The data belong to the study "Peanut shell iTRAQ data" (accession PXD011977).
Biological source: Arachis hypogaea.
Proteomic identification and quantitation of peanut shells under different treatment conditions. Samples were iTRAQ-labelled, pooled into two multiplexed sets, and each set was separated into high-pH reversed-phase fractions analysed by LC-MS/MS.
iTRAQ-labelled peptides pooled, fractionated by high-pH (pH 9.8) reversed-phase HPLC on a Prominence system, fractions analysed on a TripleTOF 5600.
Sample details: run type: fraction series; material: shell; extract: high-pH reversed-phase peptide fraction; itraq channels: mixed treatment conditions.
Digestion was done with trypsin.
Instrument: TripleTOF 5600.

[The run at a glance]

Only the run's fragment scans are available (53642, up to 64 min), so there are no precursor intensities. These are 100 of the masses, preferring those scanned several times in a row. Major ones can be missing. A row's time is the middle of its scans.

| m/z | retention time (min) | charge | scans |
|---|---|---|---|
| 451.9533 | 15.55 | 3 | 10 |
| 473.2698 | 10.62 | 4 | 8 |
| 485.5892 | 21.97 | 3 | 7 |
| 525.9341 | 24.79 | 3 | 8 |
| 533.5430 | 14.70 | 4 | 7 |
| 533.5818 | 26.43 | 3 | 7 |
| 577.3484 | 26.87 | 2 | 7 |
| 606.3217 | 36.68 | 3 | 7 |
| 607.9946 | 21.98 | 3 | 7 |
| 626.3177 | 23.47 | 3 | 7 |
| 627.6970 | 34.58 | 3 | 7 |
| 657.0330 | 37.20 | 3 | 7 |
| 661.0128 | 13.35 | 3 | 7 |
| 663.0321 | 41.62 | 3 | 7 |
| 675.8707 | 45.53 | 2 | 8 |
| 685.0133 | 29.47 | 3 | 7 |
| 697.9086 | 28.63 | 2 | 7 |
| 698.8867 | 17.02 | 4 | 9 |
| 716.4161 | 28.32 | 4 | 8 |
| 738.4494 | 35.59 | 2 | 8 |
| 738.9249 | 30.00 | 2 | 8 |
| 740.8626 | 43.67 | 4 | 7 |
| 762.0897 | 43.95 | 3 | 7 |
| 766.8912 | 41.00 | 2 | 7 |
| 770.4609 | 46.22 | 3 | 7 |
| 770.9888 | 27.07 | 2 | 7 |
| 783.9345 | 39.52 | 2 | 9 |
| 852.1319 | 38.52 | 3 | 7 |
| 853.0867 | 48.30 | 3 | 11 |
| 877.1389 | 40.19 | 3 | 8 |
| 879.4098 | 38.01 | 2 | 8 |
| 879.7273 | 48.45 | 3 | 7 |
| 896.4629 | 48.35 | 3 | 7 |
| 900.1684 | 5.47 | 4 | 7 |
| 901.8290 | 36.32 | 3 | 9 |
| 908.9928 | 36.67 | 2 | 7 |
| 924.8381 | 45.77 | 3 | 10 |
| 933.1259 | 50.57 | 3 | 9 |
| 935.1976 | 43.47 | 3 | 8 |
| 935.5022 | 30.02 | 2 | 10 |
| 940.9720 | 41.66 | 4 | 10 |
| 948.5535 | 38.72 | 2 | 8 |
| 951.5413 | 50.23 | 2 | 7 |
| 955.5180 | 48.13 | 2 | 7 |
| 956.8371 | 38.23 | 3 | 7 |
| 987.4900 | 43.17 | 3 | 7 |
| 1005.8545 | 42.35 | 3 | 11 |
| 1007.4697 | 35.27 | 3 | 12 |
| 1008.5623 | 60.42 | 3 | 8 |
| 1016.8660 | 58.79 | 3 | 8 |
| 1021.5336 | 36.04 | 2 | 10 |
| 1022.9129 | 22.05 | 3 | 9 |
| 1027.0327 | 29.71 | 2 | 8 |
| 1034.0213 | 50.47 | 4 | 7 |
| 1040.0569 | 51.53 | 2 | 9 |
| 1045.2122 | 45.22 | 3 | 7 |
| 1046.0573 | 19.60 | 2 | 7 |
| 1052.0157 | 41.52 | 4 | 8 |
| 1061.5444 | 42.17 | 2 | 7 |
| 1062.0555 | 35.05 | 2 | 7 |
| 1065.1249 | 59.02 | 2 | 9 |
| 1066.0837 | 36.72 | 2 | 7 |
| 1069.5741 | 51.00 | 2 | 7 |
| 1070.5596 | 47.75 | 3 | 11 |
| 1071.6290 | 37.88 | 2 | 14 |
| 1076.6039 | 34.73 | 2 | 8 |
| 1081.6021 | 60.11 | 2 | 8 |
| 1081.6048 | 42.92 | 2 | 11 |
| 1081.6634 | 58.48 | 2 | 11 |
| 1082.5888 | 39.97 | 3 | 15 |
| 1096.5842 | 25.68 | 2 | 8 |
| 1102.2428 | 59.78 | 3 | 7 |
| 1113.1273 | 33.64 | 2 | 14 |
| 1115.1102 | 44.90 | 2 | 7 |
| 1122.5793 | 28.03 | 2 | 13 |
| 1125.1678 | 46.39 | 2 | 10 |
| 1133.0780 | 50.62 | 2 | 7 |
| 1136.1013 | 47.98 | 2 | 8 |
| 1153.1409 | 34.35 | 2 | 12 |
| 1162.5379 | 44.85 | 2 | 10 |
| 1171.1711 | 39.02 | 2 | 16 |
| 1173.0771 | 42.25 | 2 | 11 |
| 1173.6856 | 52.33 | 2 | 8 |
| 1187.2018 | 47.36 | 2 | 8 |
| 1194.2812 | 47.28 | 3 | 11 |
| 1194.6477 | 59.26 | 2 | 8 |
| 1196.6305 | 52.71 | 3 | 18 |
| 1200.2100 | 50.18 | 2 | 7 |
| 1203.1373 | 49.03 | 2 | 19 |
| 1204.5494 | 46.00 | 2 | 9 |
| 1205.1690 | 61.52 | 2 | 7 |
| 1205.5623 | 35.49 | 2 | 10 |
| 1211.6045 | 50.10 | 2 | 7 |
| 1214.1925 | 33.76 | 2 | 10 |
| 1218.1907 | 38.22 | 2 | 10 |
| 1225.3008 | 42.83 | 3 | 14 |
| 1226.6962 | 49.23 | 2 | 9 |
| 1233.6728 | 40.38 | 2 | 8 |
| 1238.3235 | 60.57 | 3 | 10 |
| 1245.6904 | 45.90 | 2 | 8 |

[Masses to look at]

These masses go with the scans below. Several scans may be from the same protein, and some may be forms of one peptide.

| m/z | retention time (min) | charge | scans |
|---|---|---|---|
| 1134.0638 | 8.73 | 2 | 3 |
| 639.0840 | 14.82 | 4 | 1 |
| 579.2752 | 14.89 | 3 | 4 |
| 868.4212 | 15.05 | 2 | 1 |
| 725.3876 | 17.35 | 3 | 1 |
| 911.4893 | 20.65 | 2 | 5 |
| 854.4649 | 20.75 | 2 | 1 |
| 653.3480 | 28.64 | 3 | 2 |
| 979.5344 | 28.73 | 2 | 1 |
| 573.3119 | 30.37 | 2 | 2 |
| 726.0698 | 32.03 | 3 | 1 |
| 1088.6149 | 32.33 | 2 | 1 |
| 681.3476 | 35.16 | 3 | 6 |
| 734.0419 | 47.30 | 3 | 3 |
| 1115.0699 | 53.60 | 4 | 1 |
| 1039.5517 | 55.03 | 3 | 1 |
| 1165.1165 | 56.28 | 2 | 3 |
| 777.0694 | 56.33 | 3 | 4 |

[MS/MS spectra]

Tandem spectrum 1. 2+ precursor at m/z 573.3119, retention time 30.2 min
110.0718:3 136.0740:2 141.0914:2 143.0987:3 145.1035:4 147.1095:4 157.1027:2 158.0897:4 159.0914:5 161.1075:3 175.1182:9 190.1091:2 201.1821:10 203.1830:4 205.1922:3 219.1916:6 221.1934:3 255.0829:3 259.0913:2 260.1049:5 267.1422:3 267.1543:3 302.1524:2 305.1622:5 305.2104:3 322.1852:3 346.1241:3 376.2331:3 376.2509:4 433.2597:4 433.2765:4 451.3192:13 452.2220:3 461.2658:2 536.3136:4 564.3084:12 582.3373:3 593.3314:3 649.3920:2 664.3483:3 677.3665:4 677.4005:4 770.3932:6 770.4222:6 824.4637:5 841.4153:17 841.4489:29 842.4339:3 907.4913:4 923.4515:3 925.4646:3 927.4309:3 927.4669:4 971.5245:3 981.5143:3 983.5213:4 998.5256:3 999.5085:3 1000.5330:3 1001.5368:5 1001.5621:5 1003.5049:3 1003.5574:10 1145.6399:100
Matched peaks: parent (1145.6399); b3 (564.3084); y1 (175.1182); y6 (770.3932); y2-NH3 (305.1622); b5 (824.4637); b4 (677.4005); b1 (376.2509); b2 (433.2765); a3 (536.3136); y1-NH3 (158.0897); y4 (582.3373); intact tag (305.2104); y3-NH3 (452.2220); b6 (971.5245); y2 (322.1852)
Putative peptide: [+304.2054]-AGMIFFR, 99%
From: Serine hydroxymethyltransferase (Ahy_B03g061764, A0A444ZRW6)

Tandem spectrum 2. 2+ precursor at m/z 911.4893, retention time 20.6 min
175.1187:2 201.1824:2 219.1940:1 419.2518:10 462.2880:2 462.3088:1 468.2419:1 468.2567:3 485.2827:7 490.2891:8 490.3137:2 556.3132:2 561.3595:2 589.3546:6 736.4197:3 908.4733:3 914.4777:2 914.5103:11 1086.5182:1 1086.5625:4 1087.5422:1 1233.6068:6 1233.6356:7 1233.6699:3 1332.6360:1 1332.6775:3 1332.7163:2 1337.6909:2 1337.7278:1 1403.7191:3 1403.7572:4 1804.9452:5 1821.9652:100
Matched peaks: parent (1821.9652); y10 (914.5103); b1 (419.2518); b2 (490.2891); y13 (1233.6356); y5 (485.2827); b3 (589.3546); y12 (1086.5625); y5-NH3 (468.2567); b6 (908.4733); b4 (736.4197); y14 (1332.6775); y15 (1403.7191); b11 (1337.6909); y6 (556.3132); a2 (462.2880); y1 (175.1187); a3 (561.3595)
Putative peptide: [+304.2054]-NAVFGDSSALAPGGVR, 99%
From: Serine hydroxymethyltransferase (Ahy_B03g061764, A0A444ZRW6)

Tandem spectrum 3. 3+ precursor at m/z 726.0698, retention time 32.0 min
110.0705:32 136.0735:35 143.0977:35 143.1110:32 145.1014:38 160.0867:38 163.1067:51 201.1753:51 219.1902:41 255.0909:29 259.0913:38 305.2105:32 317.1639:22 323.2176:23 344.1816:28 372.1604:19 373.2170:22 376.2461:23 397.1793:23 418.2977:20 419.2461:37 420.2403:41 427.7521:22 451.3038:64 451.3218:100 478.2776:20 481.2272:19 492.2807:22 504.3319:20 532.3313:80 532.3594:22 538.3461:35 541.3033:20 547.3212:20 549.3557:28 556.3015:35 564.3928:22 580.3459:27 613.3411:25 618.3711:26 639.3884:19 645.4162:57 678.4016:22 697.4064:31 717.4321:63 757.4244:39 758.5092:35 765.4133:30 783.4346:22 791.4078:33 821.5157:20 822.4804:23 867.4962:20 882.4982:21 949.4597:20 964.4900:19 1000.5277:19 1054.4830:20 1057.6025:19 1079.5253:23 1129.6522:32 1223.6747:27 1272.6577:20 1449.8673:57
Matched peaks: y1 (451.3218); b4 (717.4321); b7++ (556.3015); immonium H (110.0705); intact tag (305.2105); b3 (618.3711); b5++ (427.7521); b6++ (492.2807); y2 (564.3928); b1 (418.2977); y4 (821.5157)
Putative peptide: [+304.2054]-LEAVHEQLMEQIK[+304.2054], 99%
From: C2 domain-containing protein (Ahy_A03g011334, A0A445DQI9)

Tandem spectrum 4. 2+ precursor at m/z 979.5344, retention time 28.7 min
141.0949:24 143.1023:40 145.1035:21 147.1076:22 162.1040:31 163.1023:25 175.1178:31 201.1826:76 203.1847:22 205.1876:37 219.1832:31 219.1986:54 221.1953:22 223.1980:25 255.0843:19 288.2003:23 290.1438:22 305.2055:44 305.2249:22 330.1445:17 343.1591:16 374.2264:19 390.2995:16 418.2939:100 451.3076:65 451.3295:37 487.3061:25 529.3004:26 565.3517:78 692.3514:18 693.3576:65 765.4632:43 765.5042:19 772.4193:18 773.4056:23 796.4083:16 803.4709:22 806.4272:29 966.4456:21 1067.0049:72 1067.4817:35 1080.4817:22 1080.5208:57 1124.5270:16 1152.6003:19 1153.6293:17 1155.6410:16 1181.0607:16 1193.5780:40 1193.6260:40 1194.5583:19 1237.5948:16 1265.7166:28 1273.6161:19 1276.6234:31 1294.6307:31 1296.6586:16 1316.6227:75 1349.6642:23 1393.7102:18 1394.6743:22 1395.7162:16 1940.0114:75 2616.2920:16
Matched peaks: b1 (418.2939); y2 (565.3517); y1 (451.3076); b3 (693.3576); b6 (1080.5208); y4 (765.4632); b7 (1193.5780); b8 (1294.6307); b8-H2O (1276.6234); b4 (806.4272); y8 (1265.7166); b5 (966.4456); b9 (1393.7102); a1 (390.2995)
Putative peptide: [+304.2054]-LC[+57.0215]DLC[+57.0215]NITVNK[+304.2054], 99%
From: Serine hydroxymethyltransferase (Ahy_B03g061764, A0A444ZRW6)

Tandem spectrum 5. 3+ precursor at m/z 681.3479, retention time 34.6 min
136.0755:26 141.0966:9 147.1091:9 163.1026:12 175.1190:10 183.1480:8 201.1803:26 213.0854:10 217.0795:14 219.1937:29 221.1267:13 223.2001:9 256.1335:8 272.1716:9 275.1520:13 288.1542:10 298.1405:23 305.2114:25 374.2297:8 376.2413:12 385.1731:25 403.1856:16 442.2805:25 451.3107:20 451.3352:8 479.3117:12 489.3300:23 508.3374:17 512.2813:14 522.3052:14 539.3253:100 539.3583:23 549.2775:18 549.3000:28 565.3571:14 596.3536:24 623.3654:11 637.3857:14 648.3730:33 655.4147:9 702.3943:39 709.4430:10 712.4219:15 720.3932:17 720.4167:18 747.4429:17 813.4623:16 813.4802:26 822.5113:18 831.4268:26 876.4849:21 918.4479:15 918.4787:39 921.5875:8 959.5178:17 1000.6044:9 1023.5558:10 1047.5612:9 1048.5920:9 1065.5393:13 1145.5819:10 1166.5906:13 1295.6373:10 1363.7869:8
Matched peaks: y5 (539.3253); y6 (702.3943); y8 (918.4787); b3 (648.3730); b2 (549.3000); y7 (831.4268); immonium Y (136.0755); y4 (442.2805); b5 (876.4849); b6-H2O (959.5178); b4 (747.4429); y5-NH3 (522.3052); y9 (1065.5393); y10 (1166.5906); y11 (1295.6373); y1 (175.1190)
Putative peptide: [+304.2054]-PM[+15.9949]VVETFSEYPPLGR, 99%
From: Elongation factor 1-alpha (Ahy_A09g041498, A0A445BD10)

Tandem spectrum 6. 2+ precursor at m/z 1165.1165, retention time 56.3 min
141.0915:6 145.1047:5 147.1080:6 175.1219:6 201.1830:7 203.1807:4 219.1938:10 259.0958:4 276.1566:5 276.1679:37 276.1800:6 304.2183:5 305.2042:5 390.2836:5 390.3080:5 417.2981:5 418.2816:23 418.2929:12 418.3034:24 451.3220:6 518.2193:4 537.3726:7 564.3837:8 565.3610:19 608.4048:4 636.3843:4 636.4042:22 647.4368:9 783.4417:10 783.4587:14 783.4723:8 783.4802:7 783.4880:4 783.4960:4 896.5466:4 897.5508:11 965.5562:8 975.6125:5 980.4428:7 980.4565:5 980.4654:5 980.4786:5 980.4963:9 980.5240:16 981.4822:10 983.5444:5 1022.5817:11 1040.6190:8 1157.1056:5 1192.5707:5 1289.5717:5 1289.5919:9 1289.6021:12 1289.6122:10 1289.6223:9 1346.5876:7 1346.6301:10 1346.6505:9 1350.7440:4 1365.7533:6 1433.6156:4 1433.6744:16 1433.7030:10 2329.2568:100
Matched peaks: y2 (276.1679); b3 (636.4042); b2 (565.3610); y14 (1433.6744); b1 (418.2929); b7-H2O (1022.5817); y12 (1289.6122); y13 (1346.6301); b7 (1040.6190); b4 (783.4723); a2 (537.3726); y1 (175.1219); y11 (1192.5707); a1 (390.3080); y9 (980.4786); b5 (896.5466); a3 (608.4048)
Putative peptide: [+304.2054]-IFAFLSGPPDYGAGQLDTR, 99%
From: Uncharacterized protein (Ahy_A03g017040, A0A445E523)

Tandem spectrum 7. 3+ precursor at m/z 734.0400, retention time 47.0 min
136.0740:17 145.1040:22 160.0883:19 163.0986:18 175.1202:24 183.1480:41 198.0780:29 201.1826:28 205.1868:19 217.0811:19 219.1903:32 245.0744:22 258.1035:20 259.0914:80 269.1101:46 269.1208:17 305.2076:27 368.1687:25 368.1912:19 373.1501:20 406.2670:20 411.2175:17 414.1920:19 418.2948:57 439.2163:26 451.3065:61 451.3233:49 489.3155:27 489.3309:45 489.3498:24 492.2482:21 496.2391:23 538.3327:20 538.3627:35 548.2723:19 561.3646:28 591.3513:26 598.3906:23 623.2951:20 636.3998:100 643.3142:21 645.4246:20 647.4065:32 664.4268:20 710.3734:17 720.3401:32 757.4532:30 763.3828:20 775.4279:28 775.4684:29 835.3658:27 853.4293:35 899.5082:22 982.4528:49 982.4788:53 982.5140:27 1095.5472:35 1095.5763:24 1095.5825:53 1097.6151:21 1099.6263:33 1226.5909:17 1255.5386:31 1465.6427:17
Matched peaks: b3 (636.3998); b1 (418.2948); b2 (489.3309); y11 (1255.5386); y7 (835.3658); y1 (175.1202); y13 (1465.6427)
Putative peptide: [+304.2054]-IAFVPISGFEGDN[+0.9840]MIER, 40%
From: Elongation factor 1-alpha (Ahy_A09g041498, A0A445BD10), if the peptide is right

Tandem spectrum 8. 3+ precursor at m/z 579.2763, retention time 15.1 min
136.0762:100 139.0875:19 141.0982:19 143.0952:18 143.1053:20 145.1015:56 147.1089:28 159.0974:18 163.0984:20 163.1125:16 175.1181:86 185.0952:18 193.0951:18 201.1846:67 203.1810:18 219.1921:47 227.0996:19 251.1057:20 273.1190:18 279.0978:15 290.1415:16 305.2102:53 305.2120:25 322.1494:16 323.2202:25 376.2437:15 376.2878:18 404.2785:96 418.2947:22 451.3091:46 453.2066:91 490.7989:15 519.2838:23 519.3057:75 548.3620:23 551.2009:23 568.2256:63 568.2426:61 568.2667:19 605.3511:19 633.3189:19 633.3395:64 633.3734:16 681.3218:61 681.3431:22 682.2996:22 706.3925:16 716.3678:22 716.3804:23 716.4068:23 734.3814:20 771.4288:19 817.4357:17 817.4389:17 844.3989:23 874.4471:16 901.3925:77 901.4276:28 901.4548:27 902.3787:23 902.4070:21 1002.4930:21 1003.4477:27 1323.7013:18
Matched peaks: immonium Y (136.0762); b1 (404.2785); y3 (453.2066); y1 (175.1181); y7 (901.3925); b2 (519.3057); b3 (633.3395); y4 (568.2426); y5 (681.3218); intact tag (305.2102); y4-NH3 (551.2009); b4-H2O (716.3804); y6 (844.3989); b4 (734.3814); a3 (605.3511); a1 (376.2878); y2-NH3 (273.1190); b5-H2O (817.4357); y2 (290.1415); b6-H2O (874.4471); int. DY (279.0978)
Putative peptide: [+304.2054]-VN[+0.9840]NTTGYIDYDR, 98%
From: Serine hydroxymethyltransferase (Ahy_B03g061764, A0A444ZRW6)

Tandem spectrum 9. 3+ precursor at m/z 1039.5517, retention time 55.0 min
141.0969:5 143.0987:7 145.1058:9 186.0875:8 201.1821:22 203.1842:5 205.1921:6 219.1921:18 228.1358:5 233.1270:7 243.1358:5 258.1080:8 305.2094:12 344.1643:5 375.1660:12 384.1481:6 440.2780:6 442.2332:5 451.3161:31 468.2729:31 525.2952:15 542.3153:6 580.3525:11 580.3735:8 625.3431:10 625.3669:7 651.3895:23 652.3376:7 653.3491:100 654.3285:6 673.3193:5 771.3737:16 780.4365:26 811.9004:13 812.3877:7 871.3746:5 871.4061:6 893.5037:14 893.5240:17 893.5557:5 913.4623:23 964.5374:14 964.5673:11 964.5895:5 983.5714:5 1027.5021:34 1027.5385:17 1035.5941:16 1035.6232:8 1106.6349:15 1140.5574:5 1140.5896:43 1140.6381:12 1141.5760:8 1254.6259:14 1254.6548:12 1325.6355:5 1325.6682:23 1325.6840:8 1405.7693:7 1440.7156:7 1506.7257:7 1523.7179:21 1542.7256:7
Matched peaks: b3 (653.3491); b7 (1140.5896); b6 (1027.5021); y1 (451.3161); b1 (468.2729); y4 (780.4365); y3 (651.3895); b5 (913.4623); b11-H2O (1523.7179); y5 (893.5240); y7 (1035.5941); b2 (525.2952); y8 (1106.6349); int. PYN (375.1660); b8 (1254.6548); intact tag (305.2094); y6 (964.5673); y2 (580.3525); int. GQ (186.0875); b9 (1325.6840); int. AGE (258.1080); y11 (1405.7693); b10 (1440.7156); a3 (625.3669); a1 (440.2780)
Putative peptide: [+304.2054]-YGQPYNINADTVAGELAAALEAEK[+304.2054], 99%
From: acetylglutamate kinase (Ahy_B08g089610, A0A444XYC4)

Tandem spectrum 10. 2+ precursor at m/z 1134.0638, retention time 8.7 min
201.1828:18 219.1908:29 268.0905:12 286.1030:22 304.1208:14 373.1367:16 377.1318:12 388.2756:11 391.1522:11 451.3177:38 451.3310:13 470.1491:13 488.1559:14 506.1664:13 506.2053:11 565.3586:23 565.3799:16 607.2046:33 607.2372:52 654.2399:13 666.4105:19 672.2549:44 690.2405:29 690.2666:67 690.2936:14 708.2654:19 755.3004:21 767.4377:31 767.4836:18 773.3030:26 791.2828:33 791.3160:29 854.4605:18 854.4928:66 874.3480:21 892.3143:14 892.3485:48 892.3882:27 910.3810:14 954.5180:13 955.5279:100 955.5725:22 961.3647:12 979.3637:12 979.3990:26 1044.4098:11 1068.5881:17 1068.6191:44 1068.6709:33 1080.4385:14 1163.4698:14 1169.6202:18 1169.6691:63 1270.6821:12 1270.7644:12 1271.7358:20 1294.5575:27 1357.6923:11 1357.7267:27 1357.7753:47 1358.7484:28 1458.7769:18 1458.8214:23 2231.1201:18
Matched peaks: y6 (955.5279); b7-H2O (690.2666); y5 (854.4928); y8 (1169.6691); b9-H2O (892.3485); y7 (1068.6191); y1 (451.3177); b8-H2O (791.3160); y10 (1357.7267); b13-H2O (1294.5575); b10-H2O (979.3990); y2 (565.3586); b3-H2O (286.1030); y3 (666.4105); b7 (708.2654); y11 (1458.7769); b4-H2O (373.1367); b5-H2O (488.1559); b11-H2O (1080.4385); b9 (910.3810); b5 (506.1664); int. SSSD (377.1318); b4 (391.1522)
Putative peptide: [+42.0106]-SSSSDTTTTSTTLTSTTNK[+304.2054], 99%
From: Calcineurin-like phosphoesterase domain-containing protein (Ahy_A02g005594, A0A445E7C4)

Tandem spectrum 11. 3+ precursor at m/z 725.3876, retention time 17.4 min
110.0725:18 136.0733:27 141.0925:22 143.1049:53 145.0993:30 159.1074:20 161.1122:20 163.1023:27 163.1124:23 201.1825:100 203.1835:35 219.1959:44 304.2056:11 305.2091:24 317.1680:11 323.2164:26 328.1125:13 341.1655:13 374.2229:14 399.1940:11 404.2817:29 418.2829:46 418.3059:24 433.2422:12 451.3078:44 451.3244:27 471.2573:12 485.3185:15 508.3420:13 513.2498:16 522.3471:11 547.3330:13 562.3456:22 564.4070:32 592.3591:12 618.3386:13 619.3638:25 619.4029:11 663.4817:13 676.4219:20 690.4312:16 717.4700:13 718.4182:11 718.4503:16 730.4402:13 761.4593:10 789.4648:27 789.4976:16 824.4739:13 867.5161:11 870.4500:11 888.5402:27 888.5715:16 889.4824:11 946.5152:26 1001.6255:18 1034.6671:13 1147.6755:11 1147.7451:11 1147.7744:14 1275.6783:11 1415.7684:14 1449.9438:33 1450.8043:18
Matched peaks: no ion series assigned
Putative peptide: no confident match

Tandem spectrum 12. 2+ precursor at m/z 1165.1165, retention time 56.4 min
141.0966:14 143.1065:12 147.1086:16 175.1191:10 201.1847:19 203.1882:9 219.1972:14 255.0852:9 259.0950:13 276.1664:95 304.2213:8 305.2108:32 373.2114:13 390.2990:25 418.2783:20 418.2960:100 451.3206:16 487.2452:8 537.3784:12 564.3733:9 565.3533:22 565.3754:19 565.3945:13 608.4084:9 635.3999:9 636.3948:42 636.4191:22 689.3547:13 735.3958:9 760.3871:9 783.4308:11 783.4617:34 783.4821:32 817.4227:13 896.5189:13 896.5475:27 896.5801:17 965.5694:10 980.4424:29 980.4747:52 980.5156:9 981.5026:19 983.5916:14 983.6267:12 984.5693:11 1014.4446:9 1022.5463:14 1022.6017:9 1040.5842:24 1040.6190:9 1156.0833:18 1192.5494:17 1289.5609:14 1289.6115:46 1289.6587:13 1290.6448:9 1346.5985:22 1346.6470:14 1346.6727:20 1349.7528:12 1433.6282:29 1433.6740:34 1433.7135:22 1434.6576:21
Same precursor as scan 6 and at about the same time. The peaks in common include that scan's b7, y1, y2, y9, y11, y12, y13 and y14.
Matched peaks: b1 (418.2960); y2 (276.1664); y9 (980.4747); y12 (1289.6115); b3 (636.3948); y14 (1433.6740); b4 (783.4617); intact tag (305.2108); b5 (896.5475); a1 (390.2990); b2 (565.3754); parent-H2O++ (1156.0833); y11 (1192.5494); b6 (983.5916); y13 (1346.6470); y8 (817.4227); y6 (689.3547); a2 (537.3784); b10 (1349.7528); y1 (175.1191); b6-H2O (965.5694); b7 (1040.6190); y7 (760.3871); b7-H2O (1022.6017); a3 (608.4084); y4-NH3 (487.2452)
Putative peptide: [+304.2054]-IFAFLSGPPDYGAGQLDTR, 99%
From: Uncharacterized protein (Ahy_A03g017040, A0A445E523)

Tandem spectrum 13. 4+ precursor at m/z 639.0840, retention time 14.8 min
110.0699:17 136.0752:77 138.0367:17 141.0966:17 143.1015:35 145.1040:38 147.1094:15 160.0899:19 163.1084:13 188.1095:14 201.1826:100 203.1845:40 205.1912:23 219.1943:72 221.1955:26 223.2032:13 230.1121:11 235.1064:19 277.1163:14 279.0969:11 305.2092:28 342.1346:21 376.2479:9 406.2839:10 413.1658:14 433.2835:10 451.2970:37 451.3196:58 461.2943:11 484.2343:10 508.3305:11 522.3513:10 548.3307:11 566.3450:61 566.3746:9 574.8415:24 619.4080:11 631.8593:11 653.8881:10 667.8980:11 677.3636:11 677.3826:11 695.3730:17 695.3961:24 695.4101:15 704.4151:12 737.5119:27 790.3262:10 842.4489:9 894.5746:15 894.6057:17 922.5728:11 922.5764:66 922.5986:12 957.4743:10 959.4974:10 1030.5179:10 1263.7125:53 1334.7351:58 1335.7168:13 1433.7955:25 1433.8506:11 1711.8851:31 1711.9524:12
Matched peaks: immonium Y (136.0752); y2 (566.3450); y1 (451.3196); b7 (1334.7351); b6 (1263.7125); b10 (1711.8851); intact tag (305.2092); b1 (737.5119); b8 (1433.7955); b5++ (574.8415); y3 (695.3961); a3 (894.6057); int. PEN[+0.9840]A (413.1658); b3 (922.5986); y2-H2O (548.3307); y3-H2O (677.3826); y5 (957.4743); y4 (842.4489)
Putative peptide: [+304.2054]-K[+304.2054]GQPEN[+0.9840]AVYDFEDK[+304.2054], 95%
From: Serine hydroxymethyltransferase (Ahy_B03g061764, A0A444ZRW6)

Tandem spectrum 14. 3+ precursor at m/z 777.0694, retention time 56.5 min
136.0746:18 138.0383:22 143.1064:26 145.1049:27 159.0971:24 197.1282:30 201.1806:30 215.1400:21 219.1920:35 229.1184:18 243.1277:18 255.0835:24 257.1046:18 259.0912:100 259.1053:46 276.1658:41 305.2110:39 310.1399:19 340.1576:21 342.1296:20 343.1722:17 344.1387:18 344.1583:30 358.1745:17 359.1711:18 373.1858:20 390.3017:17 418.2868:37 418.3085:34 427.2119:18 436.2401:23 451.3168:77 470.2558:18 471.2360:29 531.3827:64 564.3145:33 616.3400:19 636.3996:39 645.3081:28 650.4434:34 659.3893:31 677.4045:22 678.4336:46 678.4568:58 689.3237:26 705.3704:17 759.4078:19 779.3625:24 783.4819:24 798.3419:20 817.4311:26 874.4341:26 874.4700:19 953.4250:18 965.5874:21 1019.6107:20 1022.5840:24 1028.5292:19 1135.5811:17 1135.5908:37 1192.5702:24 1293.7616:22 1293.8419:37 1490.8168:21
Same neutral mass as scan 6, at another charge and at about the same time. Recurring here: scan 6's b3, b4, y2 and y11.
Matched peaks: y2 (276.1658); b3 (636.3996); intact tag (305.2110); y12++ (645.3081); y17-NH3++ (874.4341); y8 (817.4311); b7-H2O (1022.5840); b4 (783.4819); y11 (1192.5702); b6-H2O (965.5874); y3-H2O (373.1858); immonium Y (136.0746); a1 (390.3017)
Putative peptide: [+304.2054]-IFAFLSGPPDYGAGQLDTR, 90%
From: Uncharacterized protein (Ahy_A03g017040, A0A445E523)

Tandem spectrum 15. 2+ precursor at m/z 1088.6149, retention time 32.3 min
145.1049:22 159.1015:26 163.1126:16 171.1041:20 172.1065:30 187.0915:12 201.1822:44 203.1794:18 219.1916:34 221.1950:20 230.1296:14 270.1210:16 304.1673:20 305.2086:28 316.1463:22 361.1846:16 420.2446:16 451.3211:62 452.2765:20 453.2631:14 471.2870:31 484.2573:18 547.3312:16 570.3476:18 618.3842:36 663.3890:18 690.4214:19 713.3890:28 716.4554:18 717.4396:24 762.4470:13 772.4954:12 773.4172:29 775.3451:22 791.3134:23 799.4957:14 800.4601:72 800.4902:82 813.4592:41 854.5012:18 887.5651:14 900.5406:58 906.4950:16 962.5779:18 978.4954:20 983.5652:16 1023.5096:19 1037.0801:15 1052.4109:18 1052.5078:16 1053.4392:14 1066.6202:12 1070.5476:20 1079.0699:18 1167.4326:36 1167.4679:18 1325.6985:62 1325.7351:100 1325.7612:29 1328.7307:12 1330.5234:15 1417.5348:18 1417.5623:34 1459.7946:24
The same neutral mass as scan 3, in a different charge state and at about the same time. Shared peaks include that scan's b3, b4 and y1.
Matched peaks: y1 (451.3211); b3 (618.3842); y9 (1459.7946); b4 (717.4396); b5 (854.5012); b2 (547.3312); b6 (983.5652)
Putative peptide: [+304.2054]-LEAVHEQLMEQIK[+304.2054], 90%
From: C2 domain-containing protein (Ahy_A03g011334, A0A445DQI9)

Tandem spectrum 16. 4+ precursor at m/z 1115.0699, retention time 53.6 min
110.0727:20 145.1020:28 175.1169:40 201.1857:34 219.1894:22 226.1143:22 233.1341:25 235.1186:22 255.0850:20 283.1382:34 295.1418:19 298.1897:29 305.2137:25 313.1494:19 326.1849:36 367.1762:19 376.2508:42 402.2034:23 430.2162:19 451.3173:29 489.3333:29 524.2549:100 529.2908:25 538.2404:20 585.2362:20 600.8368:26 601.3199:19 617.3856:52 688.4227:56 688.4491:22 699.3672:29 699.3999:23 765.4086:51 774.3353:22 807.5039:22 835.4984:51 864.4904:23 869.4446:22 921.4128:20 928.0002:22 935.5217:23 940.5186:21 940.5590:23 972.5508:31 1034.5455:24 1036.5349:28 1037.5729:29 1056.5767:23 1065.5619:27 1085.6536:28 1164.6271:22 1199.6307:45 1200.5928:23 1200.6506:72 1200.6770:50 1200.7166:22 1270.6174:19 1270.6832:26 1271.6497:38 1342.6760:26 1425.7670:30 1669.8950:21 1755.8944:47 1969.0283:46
Matched peaks: y4 (524.2549); b4 (688.4227); b3 (617.3856); b5 (835.4984); y6 (765.4086); b8 (1200.6770); b13 (1755.8944); b15 (1969.0283); y10 (1199.6307); b1 (376.2508); y1 (175.1169); int. PAN (283.1382); b6 (972.5508); b10 (1425.7670); b2 (489.3333); y9 (1036.5349); b7 (1085.6536); b8++ (600.8368); y25-H2O++ (1342.6760); intact tag (305.2137); b16++ (1034.5455); y8 (935.5217); b14++ (928.0002); a5 (807.5039); b13-H2O++ (869.4446); int. PH (235.1186); immonium H (110.0727); int. PQS-H2O (295.1418); int. PQS (313.1494)
Putative peptide: [+304.2054]-ALQAFHLDPQSWGVNVQPYSGSPANFAAYTAVLQPHDR, 99%
From: Serine hydroxymethyltransferase (Ahy_B03g061764, A0A444ZRW6)

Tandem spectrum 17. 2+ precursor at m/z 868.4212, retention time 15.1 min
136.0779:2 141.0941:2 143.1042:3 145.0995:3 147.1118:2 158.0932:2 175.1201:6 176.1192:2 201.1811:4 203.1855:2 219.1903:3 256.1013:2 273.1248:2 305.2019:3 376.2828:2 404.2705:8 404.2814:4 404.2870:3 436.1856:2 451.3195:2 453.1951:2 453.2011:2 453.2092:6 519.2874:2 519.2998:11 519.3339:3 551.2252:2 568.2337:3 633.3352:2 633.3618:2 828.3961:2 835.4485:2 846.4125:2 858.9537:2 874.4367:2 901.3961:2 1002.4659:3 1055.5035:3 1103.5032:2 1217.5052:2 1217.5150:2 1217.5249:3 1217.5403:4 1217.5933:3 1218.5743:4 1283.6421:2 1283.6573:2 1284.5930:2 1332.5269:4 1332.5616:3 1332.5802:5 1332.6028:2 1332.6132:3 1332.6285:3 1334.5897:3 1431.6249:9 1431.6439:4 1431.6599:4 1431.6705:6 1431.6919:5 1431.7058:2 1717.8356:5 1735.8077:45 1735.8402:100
The same neutral mass as scan 8, in a different charge state and at about the same time. The peaks in common include that scan's b1, b2, y1, y3, y4 and y7.
Matched peaks: parent (1735.8402); b2 (519.2998); y1 (175.1201); y3 (453.2092); b1 (404.2814); y10 (1217.5403); y8 (1002.4659); y4 (568.2337); y11 (1332.5616); immonium Y (136.0779); y7 (901.3961); b3 (633.3618); y1-NH3 (158.0932); y3-NH3 (436.1856); y2-NH3 (273.1248); b5 (835.4485); a1 (376.2828); b9 (1283.6421); y9 (1103.5032)
Putative peptide: [+304.2054]-VN[+0.9840]NTTGYIDYDR, 99%
From: Serine hydroxymethyltransferase (Ahy_B03g061764, A0A444ZRW6)

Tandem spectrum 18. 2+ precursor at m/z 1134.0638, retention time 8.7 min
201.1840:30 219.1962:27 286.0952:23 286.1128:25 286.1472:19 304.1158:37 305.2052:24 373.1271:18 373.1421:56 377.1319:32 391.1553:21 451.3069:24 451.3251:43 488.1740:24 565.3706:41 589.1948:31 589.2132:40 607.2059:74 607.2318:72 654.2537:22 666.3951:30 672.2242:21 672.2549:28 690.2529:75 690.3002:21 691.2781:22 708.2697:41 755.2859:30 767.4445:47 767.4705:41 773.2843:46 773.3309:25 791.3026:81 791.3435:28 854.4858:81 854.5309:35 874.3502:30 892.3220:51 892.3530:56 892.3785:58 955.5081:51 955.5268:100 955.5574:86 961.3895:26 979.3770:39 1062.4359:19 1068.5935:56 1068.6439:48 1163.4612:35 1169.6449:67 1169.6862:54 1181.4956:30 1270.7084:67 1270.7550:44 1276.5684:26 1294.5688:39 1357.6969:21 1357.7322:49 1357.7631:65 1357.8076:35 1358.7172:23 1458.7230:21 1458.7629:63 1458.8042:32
The same precursor as scan 10 and at about the same time. Shared peaks include that scan's b7, y1, y2, y5, y6, y8, y10 and y11.
Matched peaks: y6 (955.5268); y5 (854.4858); b8-H2O (791.3026); b7-H2O (690.2529); b6 (607.2318); y9 (1270.7084); b4-H2O (373.1421); b9-H2O (892.3530); y8 (1169.6862); y10 (1357.7322); y4 (767.4445); y1 (451.3251); y2 (565.3706); b7 (708.2697); b6-H2O (589.2132); b13-H2O (1294.5688); b10-H2O (979.3770); b3 (304.1158); int. SSSD (377.1319); y11 (1458.8042); b12-H2O (1181.4956)
Putative peptide: [+42.0106]-SSSSDTTTTSTTLTSTTNK[+304.2054], 99%
From: Calcineurin-like phosphoesterase domain-containing protein (Ahy_A02g005594, A0A445E7C4)

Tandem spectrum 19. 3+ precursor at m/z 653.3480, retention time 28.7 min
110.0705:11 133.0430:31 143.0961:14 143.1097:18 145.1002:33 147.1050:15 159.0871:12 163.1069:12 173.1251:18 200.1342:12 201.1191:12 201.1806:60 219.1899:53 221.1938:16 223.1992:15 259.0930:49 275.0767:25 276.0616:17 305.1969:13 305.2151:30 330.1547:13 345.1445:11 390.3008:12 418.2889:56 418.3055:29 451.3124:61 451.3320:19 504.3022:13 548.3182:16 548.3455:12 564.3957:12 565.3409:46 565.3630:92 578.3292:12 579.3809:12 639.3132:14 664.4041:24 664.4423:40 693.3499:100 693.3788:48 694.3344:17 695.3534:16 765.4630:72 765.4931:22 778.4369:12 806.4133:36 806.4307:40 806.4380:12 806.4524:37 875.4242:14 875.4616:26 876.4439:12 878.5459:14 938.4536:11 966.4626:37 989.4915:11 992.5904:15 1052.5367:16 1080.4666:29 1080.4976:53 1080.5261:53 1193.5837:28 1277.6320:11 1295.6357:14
Same neutral mass as scan 4, at another charge and at about the same time. Shared peaks include that scan's b3, b4, b5, b6, b7, y1, y2 and y4.
Matched peaks: b3 (693.3499); y2 (565.3630); y4 (765.4630); y1 (451.3124); b1 (418.2889); b6 (1080.5261); y3 (664.4423); b5 (966.4626); immonium C(cam) (133.0430); b7 (1193.5837); y6 (992.5904); y5 (878.5459); b2 (578.3292); a1 (390.3008); b4 (806.4380); a4 (778.4369); b8-NH3 (1277.6320)
Putative peptide: [+304.2054]-LC[+57.0215]DLC[+57.0215]NITVNK[+304.2054], 99%
From: Serine hydroxymethyltransferase (Ahy_B03g061764, A0A444ZRW6)

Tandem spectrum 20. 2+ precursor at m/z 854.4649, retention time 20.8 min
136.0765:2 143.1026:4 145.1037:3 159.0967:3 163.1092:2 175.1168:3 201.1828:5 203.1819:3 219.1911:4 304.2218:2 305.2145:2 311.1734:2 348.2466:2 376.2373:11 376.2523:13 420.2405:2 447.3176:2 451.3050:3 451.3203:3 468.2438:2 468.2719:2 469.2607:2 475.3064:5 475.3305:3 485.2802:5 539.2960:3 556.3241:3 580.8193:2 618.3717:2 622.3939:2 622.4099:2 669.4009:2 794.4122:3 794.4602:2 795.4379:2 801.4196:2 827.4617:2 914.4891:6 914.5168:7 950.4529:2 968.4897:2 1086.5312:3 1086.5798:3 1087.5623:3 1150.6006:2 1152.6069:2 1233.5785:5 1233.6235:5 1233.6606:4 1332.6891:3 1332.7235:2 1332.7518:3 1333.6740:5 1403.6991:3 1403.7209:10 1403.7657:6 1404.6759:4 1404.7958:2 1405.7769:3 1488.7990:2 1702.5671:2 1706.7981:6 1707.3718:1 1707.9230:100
Compared with scan 2, this peptide measures about 114.05 Da lighter. Shared peaks include that scan's y1, y5, y6, y10, y13 and y14.
Matched peaks: parent (1707.9230); b1 (376.2523); y10 (914.5168); y5 (485.2802); y13 (1233.6235); y14 (1332.6891); y6 (556.3241); y6-NH3 (539.2960); y1 (175.1168); intact tag (305.2145); y7 (669.4009); a2 (447.3176); y9 (827.4617); b3 (622.3939); b7 (968.4897); b9 (1152.6069)
Putative peptide: [+304.2054]-AVFGDSSALAPGGVR, 99%
From: Serine hydroxymethyltransferase (Ahy_B03g061764, A0A444ZRW6)

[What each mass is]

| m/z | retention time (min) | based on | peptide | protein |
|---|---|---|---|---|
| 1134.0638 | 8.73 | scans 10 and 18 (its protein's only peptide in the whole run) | [+42.0106]-SSSSDTTTTSTTLTSTTNK[+304.2054] | Calcineurin-like phosphoesterase domain-containing protein (A0A445E7C4) (rests on one peptide) |
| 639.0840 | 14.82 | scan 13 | [+304.2054]-K[+304.2054]GQPEN[+0.9840]AVYDFEDK[+304.2054] | Serine hydroxymethyltransferase (A0A444ZRW6) |
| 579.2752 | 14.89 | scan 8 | [+304.2054]-VN[+0.9840]NTTGYIDYDR | Serine hydroxymethyltransferase (A0A444ZRW6) |
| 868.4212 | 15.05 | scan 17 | [+304.2054]-VN[+0.9840]NTTGYIDYDR | Serine hydroxymethyltransferase (A0A444ZRW6) |
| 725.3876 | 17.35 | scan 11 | no label | - |
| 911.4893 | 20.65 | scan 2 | [+304.2054]-NAVFGDSSALAPGGVR | Serine hydroxymethyltransferase (A0A444ZRW6) |
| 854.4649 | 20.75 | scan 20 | [+304.2054]-AVFGDSSALAPGGVR | Serine hydroxymethyltransferase (A0A444ZRW6) |
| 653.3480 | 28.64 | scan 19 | [+304.2054]-LC[+57.0215]DLC[+57.0215]NITVNK[+304.2054] | Serine hydroxymethyltransferase (A0A444ZRW6) |
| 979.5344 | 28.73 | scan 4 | [+304.2054]-LC[+57.0215]DLC[+57.0215]NITVNK[+304.2054] | Serine hydroxymethyltransferase (A0A444ZRW6) |
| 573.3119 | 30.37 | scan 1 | [+304.2054]-AGMIFFR | Serine hydroxymethyltransferase (A0A444ZRW6) |
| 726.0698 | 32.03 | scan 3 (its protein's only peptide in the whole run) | [+304.2054]-LEAVHEQLMEQIK[+304.2054] | C2 domain-containing protein (A0A445DQI9) (rests on one peptide) |
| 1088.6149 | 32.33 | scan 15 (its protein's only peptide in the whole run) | [+304.2054]-LEAVHEQLMEQIK[+304.2054] | C2 domain-containing protein (A0A445DQI9) (rests on one peptide) |
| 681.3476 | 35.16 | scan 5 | [+304.2054]-PM[+15.9949]VVETFSEYPPLGR | Elongation factor 1-alpha (A0A445BD10) |
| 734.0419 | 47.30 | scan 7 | [+304.2054]-IAFVPISGFEGDN[+0.9840]MIER (only a guess) | Elongation factor 1-alpha (A0A445BD10), if the peptide is right |
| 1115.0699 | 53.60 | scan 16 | [+304.2054]-ALQAFHLDPQSWGVNVQPYSGSPANFAAYTAVLQPHDR | Serine hydroxymethyltransferase (A0A444ZRW6) |
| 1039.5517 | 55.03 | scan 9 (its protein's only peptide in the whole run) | [+304.2054]-YGQPYNINADTVAGELAAALEAEK[+304.2054] | acetylglutamate kinase (A0A444XYC4) (rests on one peptide) |
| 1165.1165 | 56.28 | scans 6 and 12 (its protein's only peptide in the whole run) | [+304.2054]-IFAFLSGPPDYGAGQLDTR | Uncharacterized protein (A0A445E523) (rests on one peptide) |
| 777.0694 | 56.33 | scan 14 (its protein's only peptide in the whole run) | [+304.2054]-IFAFLSGPPDYGAGQLDTR | Uncharacterized protein (A0A445E523) (rests on one peptide) |

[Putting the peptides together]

- Scans 1, 2, 4, 8, 13, 16, 17, 19 and 20: 7 peptides of Serine hydroxymethyltransferase (Ahy_B03g061764, A0A444ZRW6). These scans cover residues 86-123, 161-172, 251-257, 265-278 and 366-392 of its 474 residues.